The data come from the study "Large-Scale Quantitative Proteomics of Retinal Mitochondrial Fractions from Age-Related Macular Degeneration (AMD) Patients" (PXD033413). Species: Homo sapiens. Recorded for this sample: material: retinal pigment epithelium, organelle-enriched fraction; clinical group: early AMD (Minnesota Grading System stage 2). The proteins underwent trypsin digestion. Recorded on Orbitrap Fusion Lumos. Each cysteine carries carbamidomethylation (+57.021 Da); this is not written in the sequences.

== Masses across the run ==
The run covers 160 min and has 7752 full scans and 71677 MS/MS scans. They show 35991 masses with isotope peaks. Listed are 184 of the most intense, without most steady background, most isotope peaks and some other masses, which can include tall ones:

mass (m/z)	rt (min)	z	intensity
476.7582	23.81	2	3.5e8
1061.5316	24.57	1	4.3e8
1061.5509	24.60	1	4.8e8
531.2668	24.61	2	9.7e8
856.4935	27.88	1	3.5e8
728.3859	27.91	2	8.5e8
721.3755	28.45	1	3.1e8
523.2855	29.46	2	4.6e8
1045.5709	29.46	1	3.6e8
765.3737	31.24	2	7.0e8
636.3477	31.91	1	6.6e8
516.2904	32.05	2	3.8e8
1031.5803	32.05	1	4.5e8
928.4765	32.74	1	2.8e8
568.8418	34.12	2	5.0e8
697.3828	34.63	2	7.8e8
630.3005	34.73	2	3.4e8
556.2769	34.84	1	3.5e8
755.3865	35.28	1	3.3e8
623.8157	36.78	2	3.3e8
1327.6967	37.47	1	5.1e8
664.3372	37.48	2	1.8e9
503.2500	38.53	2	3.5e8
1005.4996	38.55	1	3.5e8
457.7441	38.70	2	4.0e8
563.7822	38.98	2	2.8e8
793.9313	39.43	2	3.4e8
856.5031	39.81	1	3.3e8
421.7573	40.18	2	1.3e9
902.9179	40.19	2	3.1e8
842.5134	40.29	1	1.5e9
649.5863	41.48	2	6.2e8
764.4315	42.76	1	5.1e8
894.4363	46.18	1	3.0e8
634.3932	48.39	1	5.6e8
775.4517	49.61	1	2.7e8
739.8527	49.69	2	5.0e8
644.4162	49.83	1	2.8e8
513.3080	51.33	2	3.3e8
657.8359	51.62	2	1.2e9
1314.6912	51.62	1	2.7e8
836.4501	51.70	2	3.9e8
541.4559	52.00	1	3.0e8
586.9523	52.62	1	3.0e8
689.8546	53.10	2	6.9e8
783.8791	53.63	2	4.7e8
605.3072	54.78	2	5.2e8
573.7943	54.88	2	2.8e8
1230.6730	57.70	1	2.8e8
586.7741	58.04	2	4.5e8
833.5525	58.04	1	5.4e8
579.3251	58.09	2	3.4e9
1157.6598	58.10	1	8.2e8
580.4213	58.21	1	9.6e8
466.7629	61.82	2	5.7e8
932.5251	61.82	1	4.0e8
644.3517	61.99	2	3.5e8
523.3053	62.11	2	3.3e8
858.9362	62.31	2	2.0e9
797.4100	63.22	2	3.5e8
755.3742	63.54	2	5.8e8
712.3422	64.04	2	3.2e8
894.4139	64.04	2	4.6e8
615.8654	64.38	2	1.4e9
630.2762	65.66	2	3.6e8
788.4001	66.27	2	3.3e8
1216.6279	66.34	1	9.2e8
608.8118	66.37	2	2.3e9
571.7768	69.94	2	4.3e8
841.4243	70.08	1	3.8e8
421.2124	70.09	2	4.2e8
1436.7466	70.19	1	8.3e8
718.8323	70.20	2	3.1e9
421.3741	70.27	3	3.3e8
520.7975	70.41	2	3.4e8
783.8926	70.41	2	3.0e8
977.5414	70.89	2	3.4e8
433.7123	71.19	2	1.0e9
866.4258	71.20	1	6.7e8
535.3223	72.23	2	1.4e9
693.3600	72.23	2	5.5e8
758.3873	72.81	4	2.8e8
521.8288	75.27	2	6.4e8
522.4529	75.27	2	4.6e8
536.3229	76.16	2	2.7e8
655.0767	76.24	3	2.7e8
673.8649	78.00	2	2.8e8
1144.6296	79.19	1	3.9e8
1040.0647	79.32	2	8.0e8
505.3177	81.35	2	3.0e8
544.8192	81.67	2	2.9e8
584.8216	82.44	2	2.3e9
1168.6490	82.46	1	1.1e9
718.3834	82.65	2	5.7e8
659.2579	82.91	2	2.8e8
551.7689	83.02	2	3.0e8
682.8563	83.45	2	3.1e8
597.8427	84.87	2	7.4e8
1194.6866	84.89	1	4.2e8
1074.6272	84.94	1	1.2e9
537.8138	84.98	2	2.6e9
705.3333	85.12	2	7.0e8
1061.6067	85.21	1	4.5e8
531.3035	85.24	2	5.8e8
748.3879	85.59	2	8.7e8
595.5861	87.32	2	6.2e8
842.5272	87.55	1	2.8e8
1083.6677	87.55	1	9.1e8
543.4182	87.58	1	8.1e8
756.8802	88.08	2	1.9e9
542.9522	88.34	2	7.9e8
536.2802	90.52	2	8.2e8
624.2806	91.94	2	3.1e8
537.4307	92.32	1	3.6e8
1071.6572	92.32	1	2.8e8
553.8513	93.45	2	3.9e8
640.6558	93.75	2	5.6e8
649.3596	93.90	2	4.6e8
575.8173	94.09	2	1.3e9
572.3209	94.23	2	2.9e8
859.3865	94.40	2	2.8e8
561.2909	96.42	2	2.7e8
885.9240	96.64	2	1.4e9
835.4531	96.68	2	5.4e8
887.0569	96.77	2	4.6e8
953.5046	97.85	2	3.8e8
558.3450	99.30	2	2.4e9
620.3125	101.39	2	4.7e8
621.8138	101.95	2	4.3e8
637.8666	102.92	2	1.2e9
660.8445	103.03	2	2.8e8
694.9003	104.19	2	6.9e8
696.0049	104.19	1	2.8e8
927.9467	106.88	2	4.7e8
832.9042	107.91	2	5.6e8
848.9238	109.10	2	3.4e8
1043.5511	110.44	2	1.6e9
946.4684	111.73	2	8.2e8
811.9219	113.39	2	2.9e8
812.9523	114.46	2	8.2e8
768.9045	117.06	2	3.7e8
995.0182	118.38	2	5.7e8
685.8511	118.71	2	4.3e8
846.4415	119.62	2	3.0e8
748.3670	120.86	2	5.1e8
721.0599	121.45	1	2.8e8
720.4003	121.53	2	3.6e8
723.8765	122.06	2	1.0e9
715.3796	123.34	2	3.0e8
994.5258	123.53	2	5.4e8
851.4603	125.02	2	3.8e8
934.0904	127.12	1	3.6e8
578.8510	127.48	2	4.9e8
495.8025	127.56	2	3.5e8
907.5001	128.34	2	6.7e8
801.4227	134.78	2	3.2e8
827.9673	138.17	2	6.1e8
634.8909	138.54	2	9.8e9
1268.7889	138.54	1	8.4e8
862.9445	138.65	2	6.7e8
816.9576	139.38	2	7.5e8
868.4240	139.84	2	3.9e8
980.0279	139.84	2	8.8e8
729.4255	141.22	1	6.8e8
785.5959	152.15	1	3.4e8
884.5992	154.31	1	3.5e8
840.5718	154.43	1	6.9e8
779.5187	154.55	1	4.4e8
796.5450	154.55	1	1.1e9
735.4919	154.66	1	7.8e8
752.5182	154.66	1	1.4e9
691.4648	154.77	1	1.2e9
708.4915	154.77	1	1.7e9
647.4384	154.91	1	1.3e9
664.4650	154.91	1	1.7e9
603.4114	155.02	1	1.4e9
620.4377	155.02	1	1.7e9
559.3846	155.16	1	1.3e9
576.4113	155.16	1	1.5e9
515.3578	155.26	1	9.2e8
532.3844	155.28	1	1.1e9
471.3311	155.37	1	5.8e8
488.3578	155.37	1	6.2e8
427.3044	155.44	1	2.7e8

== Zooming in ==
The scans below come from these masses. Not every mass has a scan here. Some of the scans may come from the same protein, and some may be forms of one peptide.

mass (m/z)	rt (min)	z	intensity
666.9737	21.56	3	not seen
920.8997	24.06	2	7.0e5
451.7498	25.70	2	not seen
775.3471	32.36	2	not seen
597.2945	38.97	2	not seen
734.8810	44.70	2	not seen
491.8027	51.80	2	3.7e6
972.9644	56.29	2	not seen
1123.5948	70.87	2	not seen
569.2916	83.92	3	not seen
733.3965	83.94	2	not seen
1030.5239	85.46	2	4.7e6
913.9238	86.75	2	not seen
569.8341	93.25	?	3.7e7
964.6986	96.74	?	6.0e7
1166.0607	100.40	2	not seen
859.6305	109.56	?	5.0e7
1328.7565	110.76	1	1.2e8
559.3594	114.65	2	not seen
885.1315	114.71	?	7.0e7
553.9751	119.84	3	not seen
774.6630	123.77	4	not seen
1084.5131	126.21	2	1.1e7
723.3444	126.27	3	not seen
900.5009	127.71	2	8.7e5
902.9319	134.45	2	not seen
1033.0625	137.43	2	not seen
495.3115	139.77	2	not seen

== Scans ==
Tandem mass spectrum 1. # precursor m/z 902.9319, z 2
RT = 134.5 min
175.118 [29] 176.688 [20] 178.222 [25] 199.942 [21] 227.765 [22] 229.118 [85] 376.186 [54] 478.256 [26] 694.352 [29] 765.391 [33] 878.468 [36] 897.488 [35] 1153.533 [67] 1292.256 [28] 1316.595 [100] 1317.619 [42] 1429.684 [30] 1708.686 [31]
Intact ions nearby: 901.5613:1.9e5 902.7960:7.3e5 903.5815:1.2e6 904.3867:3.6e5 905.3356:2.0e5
Top candidate: VEFLYCDLASMTSIR (confidence 99%)
From: Polyprenol dehydrogenase (DHRSX, Q8N5I4)
Peak assignments:
* 175.118 = y1+
* 694.352 = y6+
* 765.391 = y7+
* 878.468 = y8+
* 1153.533 = y10+
* 1316.595 = y11+
* 1429.684 = y12+
* 229.118 = b2+
* 376.186 = b3+

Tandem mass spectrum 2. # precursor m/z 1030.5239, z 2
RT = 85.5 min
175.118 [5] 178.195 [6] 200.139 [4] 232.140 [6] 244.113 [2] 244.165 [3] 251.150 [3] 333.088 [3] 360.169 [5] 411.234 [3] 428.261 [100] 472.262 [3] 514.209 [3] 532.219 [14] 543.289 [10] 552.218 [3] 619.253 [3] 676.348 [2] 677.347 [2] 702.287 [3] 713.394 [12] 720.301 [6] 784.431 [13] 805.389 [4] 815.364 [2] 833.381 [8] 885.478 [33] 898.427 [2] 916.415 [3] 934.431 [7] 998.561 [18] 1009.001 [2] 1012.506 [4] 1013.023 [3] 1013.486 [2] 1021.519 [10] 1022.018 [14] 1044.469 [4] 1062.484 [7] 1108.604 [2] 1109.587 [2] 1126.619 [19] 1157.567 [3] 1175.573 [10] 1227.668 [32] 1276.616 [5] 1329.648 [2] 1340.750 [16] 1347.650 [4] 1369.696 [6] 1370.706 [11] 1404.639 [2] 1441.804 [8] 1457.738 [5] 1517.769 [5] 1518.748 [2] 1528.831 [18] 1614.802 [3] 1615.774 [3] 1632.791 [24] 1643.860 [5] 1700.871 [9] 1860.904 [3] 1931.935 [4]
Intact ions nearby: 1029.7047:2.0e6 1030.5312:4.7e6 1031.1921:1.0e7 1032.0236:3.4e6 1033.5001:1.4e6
Top candidate: KACGDSTLTQITAGLDPVGR (confidence 99%)
From: Guanine nucleotide-binding protein G(I)/G(S)/G(T) subunit beta-2 (GNB2, P62879)
Peak assignments:
* 175.118 = y1+
* 232.140 = y2+
* 428.261 = y4+
* 543.289 = y5+
* 713.394 = y7+
* 784.431 = y8+
* 885.478 = y9+
* 998.561 = y10+
* 1126.619 = y11+
* 1227.668 = y12+
* 1340.750 = y13+
* 1441.804 = y14+
* 1528.831 = y15+
* 1643.860 = y16+
* 1700.871 = y17+
* 1860.904 = y18+
* 1931.935 = y19+
* 200.139 = b2+
* 360.169 = b3+
* 532.219 = b5+
* 619.253 = b6+
* 720.301 = b7+
* 833.381 = b8+
* 934.431 = b9+
* 1062.484 = b10+
* 1175.573 = b11+
* 1276.616 = b12+
* 1347.650 = b13+
* 1517.769 = b15+
* 1632.791 = b16+
* 411.234 = y4-NH3+
* 1108.604 = y11-H2O+
* 1109.587 = y11-NH3+
* 514.209 = b5-H2O+
* 702.287 = b7-H2O+
* 815.364 = b8-H2O+
* 916.415 = b9-H2O+
* 1044.469 = b10-H2O+
* 1157.567 = b11-H2O+
* 1329.648 = b13-H2O+
* 1615.774 = b16-NH3+
* 805.389 = a8+
* 1021.519 = parent-H2O++
* 1022.018 = parent-NH3++
* 333.088 = int. CGD

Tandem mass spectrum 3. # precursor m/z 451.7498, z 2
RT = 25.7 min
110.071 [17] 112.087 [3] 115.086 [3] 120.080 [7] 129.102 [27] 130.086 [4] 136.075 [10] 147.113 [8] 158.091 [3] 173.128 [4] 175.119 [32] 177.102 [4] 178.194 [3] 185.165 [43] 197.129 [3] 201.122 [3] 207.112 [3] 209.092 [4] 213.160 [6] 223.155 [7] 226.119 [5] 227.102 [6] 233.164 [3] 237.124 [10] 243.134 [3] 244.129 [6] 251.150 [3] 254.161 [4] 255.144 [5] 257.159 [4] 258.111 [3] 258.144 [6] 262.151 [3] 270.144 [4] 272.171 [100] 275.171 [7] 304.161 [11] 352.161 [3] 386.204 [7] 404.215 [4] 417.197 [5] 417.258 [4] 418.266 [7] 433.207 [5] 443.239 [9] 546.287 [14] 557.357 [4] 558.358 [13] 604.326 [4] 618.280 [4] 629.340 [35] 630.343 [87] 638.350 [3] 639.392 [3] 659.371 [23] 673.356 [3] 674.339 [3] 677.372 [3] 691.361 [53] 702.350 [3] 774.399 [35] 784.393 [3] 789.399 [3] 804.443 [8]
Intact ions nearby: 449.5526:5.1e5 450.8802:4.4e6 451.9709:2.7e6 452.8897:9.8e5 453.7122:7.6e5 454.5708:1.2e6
Top candidate: KDILEER (confidence 99%)
From: Tyrosine-protein phosphatase non-receptor type 13 (PTPN13, Q12923) (or a close relative)
Peak assignments:
* 175.119 = y1+
* 304.161 = y2+
* 433.207 = y3+
* 546.287 = y4+
* 659.371 = y5+
* 774.399 = y6+
* 244.129 = b2+
* 158.091 = y1-NH3+
* 226.119 = b2-H2O+
* 227.102 = b2-NH3+
* 443.239 = parent-NH3++
* 112.087 = Imm-R-NH3
Probably co-isolated: VISSIEQK (2+), giving y1+ 147.113, b2+ 213.160, y2+ 275.171, y3+ 404.215, y5+ 604.326, y6+ 691.361, y7+ 804.443

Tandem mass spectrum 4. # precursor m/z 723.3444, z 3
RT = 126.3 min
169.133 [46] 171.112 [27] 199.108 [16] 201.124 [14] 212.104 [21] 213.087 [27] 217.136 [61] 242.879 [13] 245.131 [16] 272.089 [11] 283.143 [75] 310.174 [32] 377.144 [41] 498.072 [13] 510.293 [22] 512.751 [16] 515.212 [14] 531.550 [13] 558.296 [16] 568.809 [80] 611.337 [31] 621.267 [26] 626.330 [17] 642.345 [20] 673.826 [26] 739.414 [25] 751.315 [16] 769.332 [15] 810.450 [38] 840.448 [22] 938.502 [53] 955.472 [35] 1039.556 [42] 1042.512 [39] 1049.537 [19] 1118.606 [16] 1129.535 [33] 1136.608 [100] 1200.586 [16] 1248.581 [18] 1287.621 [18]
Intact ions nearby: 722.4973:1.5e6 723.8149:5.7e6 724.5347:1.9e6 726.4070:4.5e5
Top candidate: LMFNDFLSASSDTQTSLYK (confidence 99%)
From: Hydroxymethylglutaryl-CoA synthase, mitochondrial (HMGCS2, P54868)
Peak assignments:
* 310.174 = y2+
* 510.293 = y4+
* 611.337 = y5+
* 840.448 = y7+
* 955.472 = y8+
* 1042.512 = y9+
* 1129.535 = y10+
* 1200.586 = y11+
* 1287.621 = y12+
* 245.131 = b2+
* 621.267 = b5+
* 512.751 = y9-H2O++
* 751.315 = b6-NH3+
* 217.136 = a2+
* 377.144 = int. FND

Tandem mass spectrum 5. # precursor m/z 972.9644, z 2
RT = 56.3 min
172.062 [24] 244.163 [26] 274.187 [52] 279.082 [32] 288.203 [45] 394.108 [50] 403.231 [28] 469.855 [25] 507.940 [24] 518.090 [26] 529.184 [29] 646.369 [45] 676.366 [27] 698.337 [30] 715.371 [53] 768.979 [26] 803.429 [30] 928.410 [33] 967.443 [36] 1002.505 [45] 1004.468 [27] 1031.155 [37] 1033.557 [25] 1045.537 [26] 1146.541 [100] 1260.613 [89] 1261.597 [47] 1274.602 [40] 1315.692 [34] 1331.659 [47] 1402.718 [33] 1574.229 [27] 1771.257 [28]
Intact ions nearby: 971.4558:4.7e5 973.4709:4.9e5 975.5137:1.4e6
Top candidate: EQLDQAGSANQALSEDIR (confidence 90%)
From: Rootletin (CROCC, Q5TZA2)
Peak assignments:
* 288.203 = y2+
* 403.231 = y3+
* 803.429 = y7+
* 1045.537 = y9+
* 1260.613 = y12+
* 1331.659 = y13+
* 715.371 = y6-NH3+

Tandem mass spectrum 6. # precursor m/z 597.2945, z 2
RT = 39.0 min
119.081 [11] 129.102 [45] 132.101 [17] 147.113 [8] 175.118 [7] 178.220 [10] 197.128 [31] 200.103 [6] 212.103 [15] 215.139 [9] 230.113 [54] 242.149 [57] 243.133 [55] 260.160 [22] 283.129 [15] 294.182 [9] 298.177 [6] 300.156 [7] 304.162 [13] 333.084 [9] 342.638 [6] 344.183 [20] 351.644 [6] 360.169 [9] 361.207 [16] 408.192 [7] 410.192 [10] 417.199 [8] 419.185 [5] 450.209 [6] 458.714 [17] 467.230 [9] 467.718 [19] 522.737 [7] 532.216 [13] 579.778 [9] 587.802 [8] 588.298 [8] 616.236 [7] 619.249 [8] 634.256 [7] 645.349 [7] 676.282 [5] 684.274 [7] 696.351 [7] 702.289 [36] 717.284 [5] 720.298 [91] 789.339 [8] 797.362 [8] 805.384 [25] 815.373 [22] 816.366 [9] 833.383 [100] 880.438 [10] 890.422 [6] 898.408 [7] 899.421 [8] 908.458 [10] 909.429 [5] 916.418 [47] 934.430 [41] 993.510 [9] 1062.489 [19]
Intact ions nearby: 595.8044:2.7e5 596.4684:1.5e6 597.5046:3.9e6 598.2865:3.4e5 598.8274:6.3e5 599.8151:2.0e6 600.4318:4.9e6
Compared with scan 2, this peptide measures about 866.46 Da lighter. Recurring here: scan 2's b3+, b5+, b6+, b7+, b8+, b9+ and b10+. Moved by the same mass: that scan's y10+ to 132.101 (y1+ here), y11+ to 260.160 (y2+ here), y12+ to 361.207 (y3+ here).
Top candidate: KACGDSTLTQI (confidence 99%)
From: Guanine nucleotide-binding protein G(I)/G(S)/G(T) subunit beta-2 (GNB2, P62879)
Peak assignments:
* 132.101 = y1+
* 260.160 = y2+
* 361.207 = y3+
* 360.169 = b3+
* 532.216 = b5+
* 619.249 = b6+
* 720.298 = b7+
* 833.383 = b8+
* 934.430 = b9+
* 467.718 = b9++
* 1062.489 = b10+
* 242.149 = y2-H2O+
* 243.133 = y2-NH3+
* 344.183 = y3-NH3+
* 645.349 = y6-NH3+
* 702.289 = b7-H2O+
* 351.644 = b7-H2O++
* 815.373 = b8-H2O+
* 408.192 = b8-H2O++
* 916.418 = b9-H2O+
* 458.714 = b9-H2O++
* 522.737 = b10-H2O++
* 805.384 = a8+
* 197.128 = int. TL-H2O
* 212.103 = int. TQ-H2O
* 215.139 = int. TL
* 230.113 = int. TQ
* 333.084 = int. CGD
* 417.199 = int. DSTL

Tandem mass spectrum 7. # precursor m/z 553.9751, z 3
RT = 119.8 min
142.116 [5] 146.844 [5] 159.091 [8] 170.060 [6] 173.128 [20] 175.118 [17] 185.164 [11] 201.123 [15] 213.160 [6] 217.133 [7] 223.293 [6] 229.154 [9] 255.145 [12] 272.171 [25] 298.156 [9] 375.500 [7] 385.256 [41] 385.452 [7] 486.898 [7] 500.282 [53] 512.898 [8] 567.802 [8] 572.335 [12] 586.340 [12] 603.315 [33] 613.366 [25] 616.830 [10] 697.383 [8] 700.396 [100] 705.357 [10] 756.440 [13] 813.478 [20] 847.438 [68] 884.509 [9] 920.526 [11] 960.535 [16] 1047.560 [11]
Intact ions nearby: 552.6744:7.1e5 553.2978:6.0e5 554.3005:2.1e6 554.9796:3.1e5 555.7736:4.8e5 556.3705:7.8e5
Top candidate: KMTIEPFISLDLPR (confidence 99%)
From: Tyrosine-protein phosphatase non-receptor type 13 (PTPN13, Q12923)
Peak assignments:
* 175.118 = y1+
* 272.171 = y2+
* 385.256 = y3+
* 500.282 = y4+
* 613.366 = y5+
* 700.396 = y6+
* 813.478 = y7+
* 603.315 = b5+
* 847.438 = b7+
* 1047.560 = b9+
* 255.145 = y2-NH3+
* 173.128 = int. IS-CO
* 201.123 = int. IS

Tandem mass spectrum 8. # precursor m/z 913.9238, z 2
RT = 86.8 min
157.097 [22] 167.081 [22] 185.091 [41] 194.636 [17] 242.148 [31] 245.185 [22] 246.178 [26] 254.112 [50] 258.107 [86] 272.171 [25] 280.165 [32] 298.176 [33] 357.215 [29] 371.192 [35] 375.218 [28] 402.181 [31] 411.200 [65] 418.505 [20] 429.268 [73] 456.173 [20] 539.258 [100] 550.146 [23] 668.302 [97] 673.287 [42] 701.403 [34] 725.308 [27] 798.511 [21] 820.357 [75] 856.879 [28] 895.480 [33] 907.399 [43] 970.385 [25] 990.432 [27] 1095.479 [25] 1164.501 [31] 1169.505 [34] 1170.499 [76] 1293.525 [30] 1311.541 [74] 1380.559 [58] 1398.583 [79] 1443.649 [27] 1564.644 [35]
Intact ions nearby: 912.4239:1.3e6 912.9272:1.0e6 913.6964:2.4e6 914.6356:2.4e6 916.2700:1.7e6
Top candidate: TYHGDVFSTSSESPSII (confidence 99%)
From: Tyrosine-protein phosphatase non-receptor type 13 (PTPN13, Q12923)
Peak assignments:
* 245.185 = y2+
* 429.268 = y4+
* 402.181 = b3+
* 673.287 = b6+
* 820.357 = b7+
* 907.399 = b8+
* 1095.479 = b10+
* 1311.541 = b12+
* 1398.583 = b13+
* 990.432 = b9-H2O+
* 1164.501 = b11-H2O+
* 1293.525 = b12-H2O+
* 1380.559 = b13-H2O+
* 1564.644 = b15-H2O+
* 280.165 = int. PSI-H2O
* 298.176 = int. PSI

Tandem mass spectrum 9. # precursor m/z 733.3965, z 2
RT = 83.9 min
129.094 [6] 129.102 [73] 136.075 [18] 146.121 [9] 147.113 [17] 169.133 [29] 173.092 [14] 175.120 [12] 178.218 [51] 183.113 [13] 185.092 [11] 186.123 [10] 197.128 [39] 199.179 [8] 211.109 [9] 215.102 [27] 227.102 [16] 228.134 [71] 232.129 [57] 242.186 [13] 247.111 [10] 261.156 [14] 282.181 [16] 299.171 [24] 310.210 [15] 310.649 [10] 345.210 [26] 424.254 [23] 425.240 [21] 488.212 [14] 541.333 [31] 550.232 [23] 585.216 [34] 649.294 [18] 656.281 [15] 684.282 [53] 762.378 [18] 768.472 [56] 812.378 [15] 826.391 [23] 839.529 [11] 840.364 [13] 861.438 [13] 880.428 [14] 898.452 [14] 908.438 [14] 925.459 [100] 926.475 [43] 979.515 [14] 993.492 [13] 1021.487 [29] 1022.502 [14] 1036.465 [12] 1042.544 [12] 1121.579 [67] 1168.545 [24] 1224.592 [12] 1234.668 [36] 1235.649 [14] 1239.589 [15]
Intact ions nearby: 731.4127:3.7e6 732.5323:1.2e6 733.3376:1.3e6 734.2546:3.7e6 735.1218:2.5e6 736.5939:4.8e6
Top candidate: LKPDEGGEVPVLNV (confidence 85%)
From: ATP-binding cassette sub-family E member 1 (ABCE1, P61221)
Peak assignments:
* 232.129 = y2+
* 345.210 = y3+
* 541.333 = y5+
* 1224.592 = y12+
* 242.186 = b2+
* 826.391 = b8+
* 925.459 = b9+
* 1022.502 = b10+
* 1121.579 = b11+
* 1234.668 = b12+
* 215.102 = y2-NH3+
* 908.438 = b9-NH3+
* 310.210 = int. PVL
* 424.254 = int. PVLN
* 425.240 = int. EVPV
* 585.216 = int. PDEGGE

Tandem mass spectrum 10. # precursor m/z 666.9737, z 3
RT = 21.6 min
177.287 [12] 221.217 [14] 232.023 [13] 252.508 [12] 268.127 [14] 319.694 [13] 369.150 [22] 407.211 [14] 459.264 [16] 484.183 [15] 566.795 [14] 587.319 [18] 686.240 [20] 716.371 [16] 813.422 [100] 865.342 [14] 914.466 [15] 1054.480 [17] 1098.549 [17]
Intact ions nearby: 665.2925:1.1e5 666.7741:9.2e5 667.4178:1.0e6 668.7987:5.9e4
Top candidate: GSDHSSDKSPSTPEQGVQR (confidence 90%)
From: Protein Aster-B (GRAMD1B, Q3KR37)
Peak assignments:
* 459.264 = y4+
* 587.319 = y5+
* 716.371 = y6+
* 813.422 = y7+
* 407.211 = y7++
* 914.466 = y8+
* 1098.549 = y10+
* 484.183 = b5+
* 686.240 = b7+

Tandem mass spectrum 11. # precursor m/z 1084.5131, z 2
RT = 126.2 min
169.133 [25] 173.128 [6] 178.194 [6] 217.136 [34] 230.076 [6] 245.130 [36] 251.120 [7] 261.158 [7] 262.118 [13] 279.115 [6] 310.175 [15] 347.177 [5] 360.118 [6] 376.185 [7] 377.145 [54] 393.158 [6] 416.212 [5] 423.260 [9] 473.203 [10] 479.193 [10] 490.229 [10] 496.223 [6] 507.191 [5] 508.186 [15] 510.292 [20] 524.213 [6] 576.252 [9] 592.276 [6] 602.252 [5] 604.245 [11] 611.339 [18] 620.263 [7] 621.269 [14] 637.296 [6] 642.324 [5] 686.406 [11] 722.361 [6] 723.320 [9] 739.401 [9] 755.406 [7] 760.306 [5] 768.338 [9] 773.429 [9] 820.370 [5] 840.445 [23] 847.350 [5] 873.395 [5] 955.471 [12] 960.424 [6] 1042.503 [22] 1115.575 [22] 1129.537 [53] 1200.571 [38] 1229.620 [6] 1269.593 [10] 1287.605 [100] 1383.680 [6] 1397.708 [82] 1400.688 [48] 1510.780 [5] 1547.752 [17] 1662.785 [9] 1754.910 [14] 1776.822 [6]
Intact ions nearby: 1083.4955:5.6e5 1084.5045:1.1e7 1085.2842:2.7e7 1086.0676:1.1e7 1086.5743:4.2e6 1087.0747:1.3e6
The same neutral mass as scan 4, at another charge and at about the same time. Shared peaks include that scan's y4+, y5+, y7+, y8+, y9+, y10+, y11+ and y12+.
Top candidate: LMFNDFLSASSDTQTSLYK (confidence 99%)
From: Hydroxymethylglutaryl-CoA synthase, mitochondrial (HMGCS2, P54868)
Peak assignments:
* 310.175 = y2+
* 423.260 = y3+
* 510.292 = y4+
* 611.339 = y5+
* 739.401 = y6+
* 840.445 = y7+
* 955.471 = y8+
* 1042.503 = y9+
* 1129.537 = y10+
* 1200.571 = y11+
* 1287.605 = y12+
* 1400.688 = y13+
* 1547.752 = y14+
* 1662.785 = y15+
* 1776.822 = y16+
* 245.130 = b2+
* 621.269 = b5+
* 768.338 = b6+
* 592.276 = y11-NH3++
* 1269.593 = y12-H2O+
* 604.245 = b5-NH3+
* 217.136 = a2+
* 230.076 = int. ND
* 251.120 = int. MF-CO
* 261.158 = int. FL
* 262.118 = int. FN
* 279.115 = int. MF
* 376.185 = int. DFL
* 377.145 = int. FND
* 393.158 = int. MFN
* 490.229 = int. NDFL
* 508.186 = int. MFND
* 524.213 = int. FNDF

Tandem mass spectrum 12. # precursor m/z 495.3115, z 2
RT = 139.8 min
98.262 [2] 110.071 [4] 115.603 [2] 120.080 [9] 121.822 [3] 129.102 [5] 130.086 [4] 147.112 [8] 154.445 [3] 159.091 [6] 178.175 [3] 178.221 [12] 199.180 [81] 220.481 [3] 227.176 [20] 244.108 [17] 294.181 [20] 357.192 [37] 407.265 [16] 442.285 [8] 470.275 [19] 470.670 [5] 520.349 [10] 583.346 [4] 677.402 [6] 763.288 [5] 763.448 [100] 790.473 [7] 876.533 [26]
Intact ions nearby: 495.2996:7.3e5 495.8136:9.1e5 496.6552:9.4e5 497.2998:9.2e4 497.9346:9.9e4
Top candidate: LLGWLLFK (confidence 99%)
From: Polyprenol dehydrogenase (DHRSX, Q8N5I4)
Peak assignments:
* 147.112 = y1+
* 294.181 = y2+
* 407.265 = y3+
* 520.349 = y4+
* 763.448 = y6+
* 876.533 = y7+
* 227.176 = b2+
* 470.275 = b4+
* 129.102 = y1-H2O+
* 130.086 = y1-NH3+
* 199.180 = a2+
* 244.108 = int. GW
* 357.192 = int. LGW
* 120.080 = Imm-F
* 159.091 = Imm-W

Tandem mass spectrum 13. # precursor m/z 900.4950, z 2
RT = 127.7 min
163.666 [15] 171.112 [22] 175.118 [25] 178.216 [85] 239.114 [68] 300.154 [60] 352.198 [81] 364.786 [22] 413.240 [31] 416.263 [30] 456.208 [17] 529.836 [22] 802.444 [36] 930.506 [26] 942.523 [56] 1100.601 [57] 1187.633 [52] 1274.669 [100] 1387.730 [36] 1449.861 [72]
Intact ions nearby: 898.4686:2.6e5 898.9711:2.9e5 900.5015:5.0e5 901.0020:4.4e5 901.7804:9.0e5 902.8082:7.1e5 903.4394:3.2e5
Top candidate: VAELLSSGLQSAIDQIR (confidence 99%)
From: Serine/threonine-protein kinase ULK1 (ULK1, O75385)
Peak assignments:
* 175.118 = y1+
* 416.263 = y3+
* 802.444 = y7+
* 930.506 = y8+
* 1100.601 = y10+
* 1187.633 = y11+
* 1274.669 = y12+
* 1387.730 = y13+
* 171.112 = b2+
* 300.154 = b3+
* 413.240 = b4+

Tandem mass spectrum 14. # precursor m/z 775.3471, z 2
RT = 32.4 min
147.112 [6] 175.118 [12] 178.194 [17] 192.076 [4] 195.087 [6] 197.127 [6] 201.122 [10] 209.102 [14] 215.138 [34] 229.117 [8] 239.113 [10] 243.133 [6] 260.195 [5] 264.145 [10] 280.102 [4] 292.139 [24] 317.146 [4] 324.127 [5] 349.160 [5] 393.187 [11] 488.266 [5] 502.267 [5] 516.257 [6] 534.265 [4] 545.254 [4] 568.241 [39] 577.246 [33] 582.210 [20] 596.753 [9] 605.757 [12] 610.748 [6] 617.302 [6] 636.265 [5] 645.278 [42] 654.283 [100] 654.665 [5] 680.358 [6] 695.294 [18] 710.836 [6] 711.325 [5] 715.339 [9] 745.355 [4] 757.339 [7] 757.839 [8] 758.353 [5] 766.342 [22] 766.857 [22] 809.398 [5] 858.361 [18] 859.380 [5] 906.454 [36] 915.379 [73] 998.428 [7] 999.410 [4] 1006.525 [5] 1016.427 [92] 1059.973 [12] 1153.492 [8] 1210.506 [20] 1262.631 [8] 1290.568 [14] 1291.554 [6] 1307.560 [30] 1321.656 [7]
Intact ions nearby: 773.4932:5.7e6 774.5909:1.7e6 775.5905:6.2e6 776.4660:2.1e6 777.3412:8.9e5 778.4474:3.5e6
Top candidate: ELPGHTGYLSCCR (confidence 99%)
From: Guanine nucleotide-binding protein G(I)/G(S)/G(T) subunit beta-2 (GNB2, P62879) (or a close relative)
Peak assignments:
* 175.118 = y1+
* 582.210 = y4+
* 695.294 = y5+
* 858.361 = y6+
* 915.379 = y7+
* 1016.427 = y8+
* 1153.492 = y9+
* 577.246 = y9++
* 1210.506 = y10+
* 605.757 = y10++
* 1307.560 = y11+
* 654.283 = y11++
* 243.133 = b2+
* 534.265 = b5+
* 568.241 = y9-H2O++
* 596.753 = y10-H2O++
* 645.278 = y11-H2O++
* 516.257 = b5-H2O+
* 617.302 = b6-H2O+
* 215.138 = a2+
* 766.342 = parent-H2O++
* 195.087 = int. GH
* 201.122 = int. LS
* 239.113 = int. HT
* 292.139 = int. PGH
* 393.187 = int. PGHT

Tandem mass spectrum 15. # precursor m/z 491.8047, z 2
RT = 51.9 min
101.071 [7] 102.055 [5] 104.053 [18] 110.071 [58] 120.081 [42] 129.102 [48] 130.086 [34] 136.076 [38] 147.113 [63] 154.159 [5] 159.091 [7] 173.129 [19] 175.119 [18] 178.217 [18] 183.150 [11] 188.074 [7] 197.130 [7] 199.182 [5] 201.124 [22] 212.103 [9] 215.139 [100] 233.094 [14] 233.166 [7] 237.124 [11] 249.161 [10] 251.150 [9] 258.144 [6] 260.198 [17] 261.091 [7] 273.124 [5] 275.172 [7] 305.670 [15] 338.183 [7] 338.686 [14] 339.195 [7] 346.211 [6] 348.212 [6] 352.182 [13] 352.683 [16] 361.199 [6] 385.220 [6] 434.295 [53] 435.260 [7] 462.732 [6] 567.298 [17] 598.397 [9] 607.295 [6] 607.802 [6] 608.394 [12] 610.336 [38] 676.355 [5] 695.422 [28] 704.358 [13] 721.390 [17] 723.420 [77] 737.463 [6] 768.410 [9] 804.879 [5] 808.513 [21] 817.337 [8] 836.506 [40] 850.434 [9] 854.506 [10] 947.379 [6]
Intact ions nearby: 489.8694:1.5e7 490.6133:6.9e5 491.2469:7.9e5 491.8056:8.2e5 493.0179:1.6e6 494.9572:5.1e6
Top candidate: KQQPQLLK (confidence 90%)
From: Tyrosine-protein phosphatase non-receptor type 13 (PTPN13, Q12923)
Peak assignments:
* 147.113 = y1+
* 260.198 = y2+
* 598.397 = y5+
* 854.506 = y7+
* 385.220 = b3+
* 610.336 = b5+
* 305.670 = b5++
* 723.420 = b6+
* 836.506 = b7+
* 129.102 = y1-H2O+
* 130.086 = y1-NH3+
* 695.422 = a6+
* 808.513 = a7+
* 101.071 = Imm-Q

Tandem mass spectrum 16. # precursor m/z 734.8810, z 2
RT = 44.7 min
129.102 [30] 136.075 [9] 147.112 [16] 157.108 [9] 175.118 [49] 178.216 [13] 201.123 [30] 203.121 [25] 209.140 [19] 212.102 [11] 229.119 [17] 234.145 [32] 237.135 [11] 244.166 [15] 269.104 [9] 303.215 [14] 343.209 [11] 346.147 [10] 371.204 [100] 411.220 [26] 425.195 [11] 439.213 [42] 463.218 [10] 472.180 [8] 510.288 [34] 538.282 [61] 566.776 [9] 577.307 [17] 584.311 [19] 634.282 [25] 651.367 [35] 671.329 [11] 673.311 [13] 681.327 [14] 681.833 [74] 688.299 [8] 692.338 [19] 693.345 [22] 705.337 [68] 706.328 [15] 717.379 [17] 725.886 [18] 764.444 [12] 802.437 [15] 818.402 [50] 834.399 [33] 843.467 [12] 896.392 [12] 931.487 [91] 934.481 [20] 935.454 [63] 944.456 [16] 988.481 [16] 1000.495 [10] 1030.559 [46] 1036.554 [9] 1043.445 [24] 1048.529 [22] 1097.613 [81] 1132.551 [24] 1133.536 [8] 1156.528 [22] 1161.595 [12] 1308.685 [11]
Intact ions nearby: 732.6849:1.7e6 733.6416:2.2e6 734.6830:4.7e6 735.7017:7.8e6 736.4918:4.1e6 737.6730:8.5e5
Top candidate: LGMHVIIAGNNDSK (confidence 99%)
From: Polyprenol dehydrogenase (DHRSX, Q8N5I4)
Peak assignments:
* 147.112 = y1+
* 234.145 = y2+
* 463.218 = y4+
* 634.282 = y6+
* 818.402 = y8+
* 931.487 = y9+
* 1030.559 = y10+
* 584.311 = y11++
* 439.213 = b4+
* 538.282 = b5+
* 651.367 = b6+
* 764.444 = b7+
* 129.102 = y1-H2O+
* 688.299 = y7-NH3+
* 411.220 = a4+
* 510.288 = a5+
* 725.886 = parent-H2O++
* 425.195 = int. GMHV
Probably co-isolated: VEGTDGHEAFLLTEGSEEKR (3+), giving y1+ 175.118, b2+ 229.119, y2+ 303.215, y7+ 834.399, b10+ 1043.445, y9+ 1048.529, b11+ 1156.528, y11+ 1308.685

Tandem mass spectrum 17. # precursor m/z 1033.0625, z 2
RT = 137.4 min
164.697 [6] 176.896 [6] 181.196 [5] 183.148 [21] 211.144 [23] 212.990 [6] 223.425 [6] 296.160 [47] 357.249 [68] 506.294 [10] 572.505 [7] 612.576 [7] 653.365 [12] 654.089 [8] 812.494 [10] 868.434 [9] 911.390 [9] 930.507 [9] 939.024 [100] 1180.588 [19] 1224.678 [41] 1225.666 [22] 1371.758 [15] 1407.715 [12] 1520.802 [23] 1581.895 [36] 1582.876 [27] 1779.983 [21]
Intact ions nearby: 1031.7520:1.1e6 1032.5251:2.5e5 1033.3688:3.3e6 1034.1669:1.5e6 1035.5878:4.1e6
Top candidate: STPPTPIFPISDDVGAIPIK (confidence 90%)
From: Receptor-type tyrosine-protein phosphatase zeta (PTPRZ1, P23471)
Peak assignments:
* 357.249 = y3+
* 812.494 = y8+
* 1224.678 = y12+
* 1371.758 = y13+
* 1581.895 = y15+
* 1779.983 = y17+
* 939.024 = y18++
* 930.507 = y18-NH3++
* 183.148 = int. PI-CO
* 211.144 = int. PI
* 296.160 = int. TPP
* 506.294 = int. PPTPI
* 653.365 = int. PPTPIF

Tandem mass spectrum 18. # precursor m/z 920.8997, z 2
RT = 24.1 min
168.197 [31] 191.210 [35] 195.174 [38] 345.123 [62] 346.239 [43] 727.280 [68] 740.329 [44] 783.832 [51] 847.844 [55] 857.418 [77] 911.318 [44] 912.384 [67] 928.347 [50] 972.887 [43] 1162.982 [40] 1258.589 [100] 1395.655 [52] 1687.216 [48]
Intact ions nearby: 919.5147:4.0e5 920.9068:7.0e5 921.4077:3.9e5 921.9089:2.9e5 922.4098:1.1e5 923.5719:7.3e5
Top candidate: CPSTHSEELHDCIQK (confidence 99%)
From: Glutamate--cysteine ligase regulatory subunit (GCLM, P48507)
Peak assignments:
* 1258.589 = y10+
* 1395.655 = y11+
* 345.123 = b3+
* 928.347 = b8+
* 727.280 = b12++
* 783.832 = b13++
* 847.844 = b14++
* 740.329 = y12-NH3++
* 912.384 = parent-NH3++

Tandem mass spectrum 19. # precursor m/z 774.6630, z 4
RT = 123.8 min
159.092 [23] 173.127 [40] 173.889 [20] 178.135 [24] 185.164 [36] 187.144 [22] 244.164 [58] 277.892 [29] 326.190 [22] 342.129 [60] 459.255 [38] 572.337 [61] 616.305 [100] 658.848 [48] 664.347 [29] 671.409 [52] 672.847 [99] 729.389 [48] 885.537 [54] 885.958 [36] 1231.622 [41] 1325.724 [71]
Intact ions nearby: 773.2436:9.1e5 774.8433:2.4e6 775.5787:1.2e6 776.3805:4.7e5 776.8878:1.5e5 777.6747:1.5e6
Top candidate: SLEGVSHHAAIEILQNAPEDVTLVISQPK (confidence 90%)
From: Tyrosine-protein phosphatase non-receptor type 13 (PTPN13, Q12923)
Peak assignments:
* 244.164 = y2+
* 459.255 = y4+
* 572.337 = y5+
* 671.409 = y6+
* 885.537 = y8+
* 1325.724 = y12+
* 616.305 = b12++
* 672.847 = b13++
* 729.389 = b14++
* 885.958 = b17++
* 173.127 = a2+
* 342.129 = int. PED

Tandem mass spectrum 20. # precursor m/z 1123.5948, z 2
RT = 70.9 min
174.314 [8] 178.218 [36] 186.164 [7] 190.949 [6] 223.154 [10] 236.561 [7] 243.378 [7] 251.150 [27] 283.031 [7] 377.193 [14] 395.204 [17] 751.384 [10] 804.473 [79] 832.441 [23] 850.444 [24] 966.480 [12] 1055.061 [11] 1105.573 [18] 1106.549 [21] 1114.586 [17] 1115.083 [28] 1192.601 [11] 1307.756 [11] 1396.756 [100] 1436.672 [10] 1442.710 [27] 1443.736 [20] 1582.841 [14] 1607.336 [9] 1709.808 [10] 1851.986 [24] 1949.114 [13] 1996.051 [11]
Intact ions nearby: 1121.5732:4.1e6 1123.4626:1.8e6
Top candidate: HLGSPATSVPGMGLHPPGPPLAR (confidence 90%)
From: Endoplasmic reticulum junction formation protein lunapark (LNPK, Q9C0E8)
Peak assignments:
* 804.473 = y8+
* 1396.756 = y14+
* 1582.841 = y16+
* 1851.986 = y19+
* 1996.051 = y21+
* 1055.061 = y22++
* 251.150 = b2+
* 395.204 = b4+
* 751.384 = b8+
* 850.444 = b9+
* 1192.601 = b13+
* 1442.710 = b15+
* 377.193 = b4-H2O+
* 832.441 = b9-H2O+
* 223.154 = a2+
* 1114.586 = parent-H2O++
* 1115.083 = parent-NH3++

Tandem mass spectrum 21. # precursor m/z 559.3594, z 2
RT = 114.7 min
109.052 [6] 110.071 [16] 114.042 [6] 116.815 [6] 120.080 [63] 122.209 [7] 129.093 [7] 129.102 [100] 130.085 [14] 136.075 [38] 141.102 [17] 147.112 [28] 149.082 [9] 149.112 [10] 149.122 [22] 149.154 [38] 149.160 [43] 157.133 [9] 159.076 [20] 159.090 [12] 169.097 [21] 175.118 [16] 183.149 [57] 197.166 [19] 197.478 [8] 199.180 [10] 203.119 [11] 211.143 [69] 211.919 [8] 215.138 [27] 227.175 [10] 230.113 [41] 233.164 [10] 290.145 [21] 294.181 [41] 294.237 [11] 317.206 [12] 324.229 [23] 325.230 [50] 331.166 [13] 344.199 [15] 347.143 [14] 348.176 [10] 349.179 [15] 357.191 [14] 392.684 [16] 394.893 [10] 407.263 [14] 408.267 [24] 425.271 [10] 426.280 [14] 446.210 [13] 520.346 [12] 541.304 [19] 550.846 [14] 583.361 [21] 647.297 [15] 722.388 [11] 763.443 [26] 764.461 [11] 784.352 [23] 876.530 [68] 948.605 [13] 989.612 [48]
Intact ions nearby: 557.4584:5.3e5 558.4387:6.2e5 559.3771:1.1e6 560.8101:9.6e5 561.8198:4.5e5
Against scan 12, the neutral mass is about 128.10 Da heavier. Recurring here: scan 12's y1+, y2+, y3+, y4+, y6+ and y7+.
Top candidate: KLLGWLLFK (confidence 99%)
From: Polyprenol dehydrogenase (DHRSX, Q8N5I4)
Peak assignments:
* 147.112 = y1+
* 294.181 = y2+
* 407.263 = y3+
* 520.346 = y4+
* 763.443 = y6+
* 876.530 = y7+
* 989.612 = y8+
* 129.102 = y1-H2O+
* 130.085 = y1-NH3+
* 550.846 = parent-NH3++
* 357.191 = int. LGW
* 120.080 = Imm-F
* 159.090 = Imm-W

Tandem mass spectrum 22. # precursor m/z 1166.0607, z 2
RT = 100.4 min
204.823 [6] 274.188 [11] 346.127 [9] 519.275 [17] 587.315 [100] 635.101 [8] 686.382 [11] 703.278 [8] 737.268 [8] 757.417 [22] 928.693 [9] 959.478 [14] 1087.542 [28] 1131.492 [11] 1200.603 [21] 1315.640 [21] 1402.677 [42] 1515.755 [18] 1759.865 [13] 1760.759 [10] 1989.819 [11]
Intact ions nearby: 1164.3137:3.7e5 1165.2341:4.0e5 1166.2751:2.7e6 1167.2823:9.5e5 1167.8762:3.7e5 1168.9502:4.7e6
Top candidate: LLDTEDELSDIQSDAVPSEVR (confidence 99%)
From: Dual specificity calcium/calmodulin-dependent 3',5'-cyclic nucleotide phosphodiesterase 1C (PDE1C, Q14123)
Peak assignments:
* 274.188 = y2+
* 587.315 = y5+
* 686.382 = y6+
* 757.417 = y7+
* 959.478 = y9+
* 1087.542 = y10+
* 1200.603 = y11+
* 1315.640 = y12+
* 1402.677 = y13+
* 1515.755 = y14+
* 1759.865 = y16+
* 1131.492 = b10+
* 346.127 = int. DTE

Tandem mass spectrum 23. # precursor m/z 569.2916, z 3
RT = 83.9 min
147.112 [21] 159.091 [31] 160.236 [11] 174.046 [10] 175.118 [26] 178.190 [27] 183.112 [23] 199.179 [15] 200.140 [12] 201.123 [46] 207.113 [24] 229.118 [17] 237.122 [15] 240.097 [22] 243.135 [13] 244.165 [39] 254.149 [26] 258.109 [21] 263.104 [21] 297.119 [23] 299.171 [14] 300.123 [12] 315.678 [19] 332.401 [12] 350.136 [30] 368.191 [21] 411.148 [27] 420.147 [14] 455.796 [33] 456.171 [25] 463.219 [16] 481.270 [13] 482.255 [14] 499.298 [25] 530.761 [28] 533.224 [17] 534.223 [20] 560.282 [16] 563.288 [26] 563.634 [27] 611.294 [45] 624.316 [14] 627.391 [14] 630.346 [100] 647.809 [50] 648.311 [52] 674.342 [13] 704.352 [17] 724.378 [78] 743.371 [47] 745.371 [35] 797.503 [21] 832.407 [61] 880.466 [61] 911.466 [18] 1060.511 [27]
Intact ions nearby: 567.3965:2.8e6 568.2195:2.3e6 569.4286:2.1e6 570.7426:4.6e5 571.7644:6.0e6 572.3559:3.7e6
Top candidate: QGILSFDLSDPEKEK (confidence 99%)
From: Trafficking protein particle complex subunit 11 (TRAPPC11, Q7Z392)
Peak assignments:
* 147.112 = y1+
* 630.346 = y5+
* 315.678 = y5++
* 745.371 = y6+
* 832.407 = y7+
* 1060.511 = y9+
* 530.761 = y9++
* 647.809 = y11++
* 704.352 = y12++
* 299.171 = b3+
* 481.270 = b5-H2O+
* 482.255 = b5-NH3+
* 743.371 = b7-H2O+
* 563.288 = parent-H2O+++
* 350.136 = int. SFD
* 463.219 = int. LSFD
* 648.311 = y11++ isotope

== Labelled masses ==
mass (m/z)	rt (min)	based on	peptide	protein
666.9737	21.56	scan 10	GSDHSSDKSPSTPEQGVQR	GRAMD1B
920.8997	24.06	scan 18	CPSTHSEELHDCIQK	GCLM
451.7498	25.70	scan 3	KDILEER	PTPN13 (or a close relative)
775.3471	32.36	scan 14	ELPGHTGYLSCCR	GNB2 (or a close relative)
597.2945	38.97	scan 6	KACGDSTLTQI	GNB2
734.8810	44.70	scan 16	LGMHVIIAGNNDSK	DHRSX
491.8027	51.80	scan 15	KQQPQLLK	PTPN13
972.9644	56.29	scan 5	EQLDQAGSANQALSEDIR	CROCC
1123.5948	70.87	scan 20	HLGSPATSVPGMGLHPPGPPLAR	LNPK
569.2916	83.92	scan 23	QGILSFDLSDPEKEK	TRAPPC11
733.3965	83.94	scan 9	LKPDEGGEVPVLNV	ABCE1
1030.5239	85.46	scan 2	KACGDSTLTQITAGLDPVGR	GNB2
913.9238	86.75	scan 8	TYHGDVFSTSSESPSII	PTPN13
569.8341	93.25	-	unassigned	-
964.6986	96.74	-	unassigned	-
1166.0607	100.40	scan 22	LLDTEDELSDIQSDAVPSEVR	PDE1C
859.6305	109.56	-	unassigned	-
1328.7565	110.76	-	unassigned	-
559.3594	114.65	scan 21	KLLGWLLFK	DHRSX
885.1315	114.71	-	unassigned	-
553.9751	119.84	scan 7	KMTIEPFISLDLPR	PTPN13
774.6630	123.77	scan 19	SLEGVSHHAAIEILQNAPEDVTLVISQPK	PTPN13
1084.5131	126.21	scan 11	LMFNDFLSASSDTQTSLYK	HMGCS2
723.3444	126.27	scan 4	LMFNDFLSASSDTQTSLYK	HMGCS2
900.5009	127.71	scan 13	VAELLSSGLQSAIDQIR	ULK1
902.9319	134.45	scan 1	VEFLYCDLASMTSIR	DHRSX
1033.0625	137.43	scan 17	STPPTPIFPISDDVGAIPIK	PTPRZ1
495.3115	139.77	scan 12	LLGWLLFK	DHRSX

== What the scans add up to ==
- Scans 1, 12, 16 and 21: 4 peptides of Polyprenol dehydrogenase (DHRSX, Q8N5I4). These scans cover residues 66-79, 96-110 and 260-268 of its 330 residues.
- Scans 2, 6 and 14: 3 peptides of Guanine nucleotide-binding protein G(I)/G(S)/G(T) subunit beta-2 (GNB2, P62879). These scans cover residues 23-42 and 138-150 of its 340 residues. 1 of the peptides could also come from a close relative.
- Scans 3, 7, 8, 15 and 19: 5 peptides of Tyrosine-protein phosphatase non-receptor type 13 (PTPN13, Q12923). These scans cover residues 406-422, 545-558, 685-691, 1151-1179 and 2478-2485 of its 2485 residues. 1 of the peptides could also come from a close relative.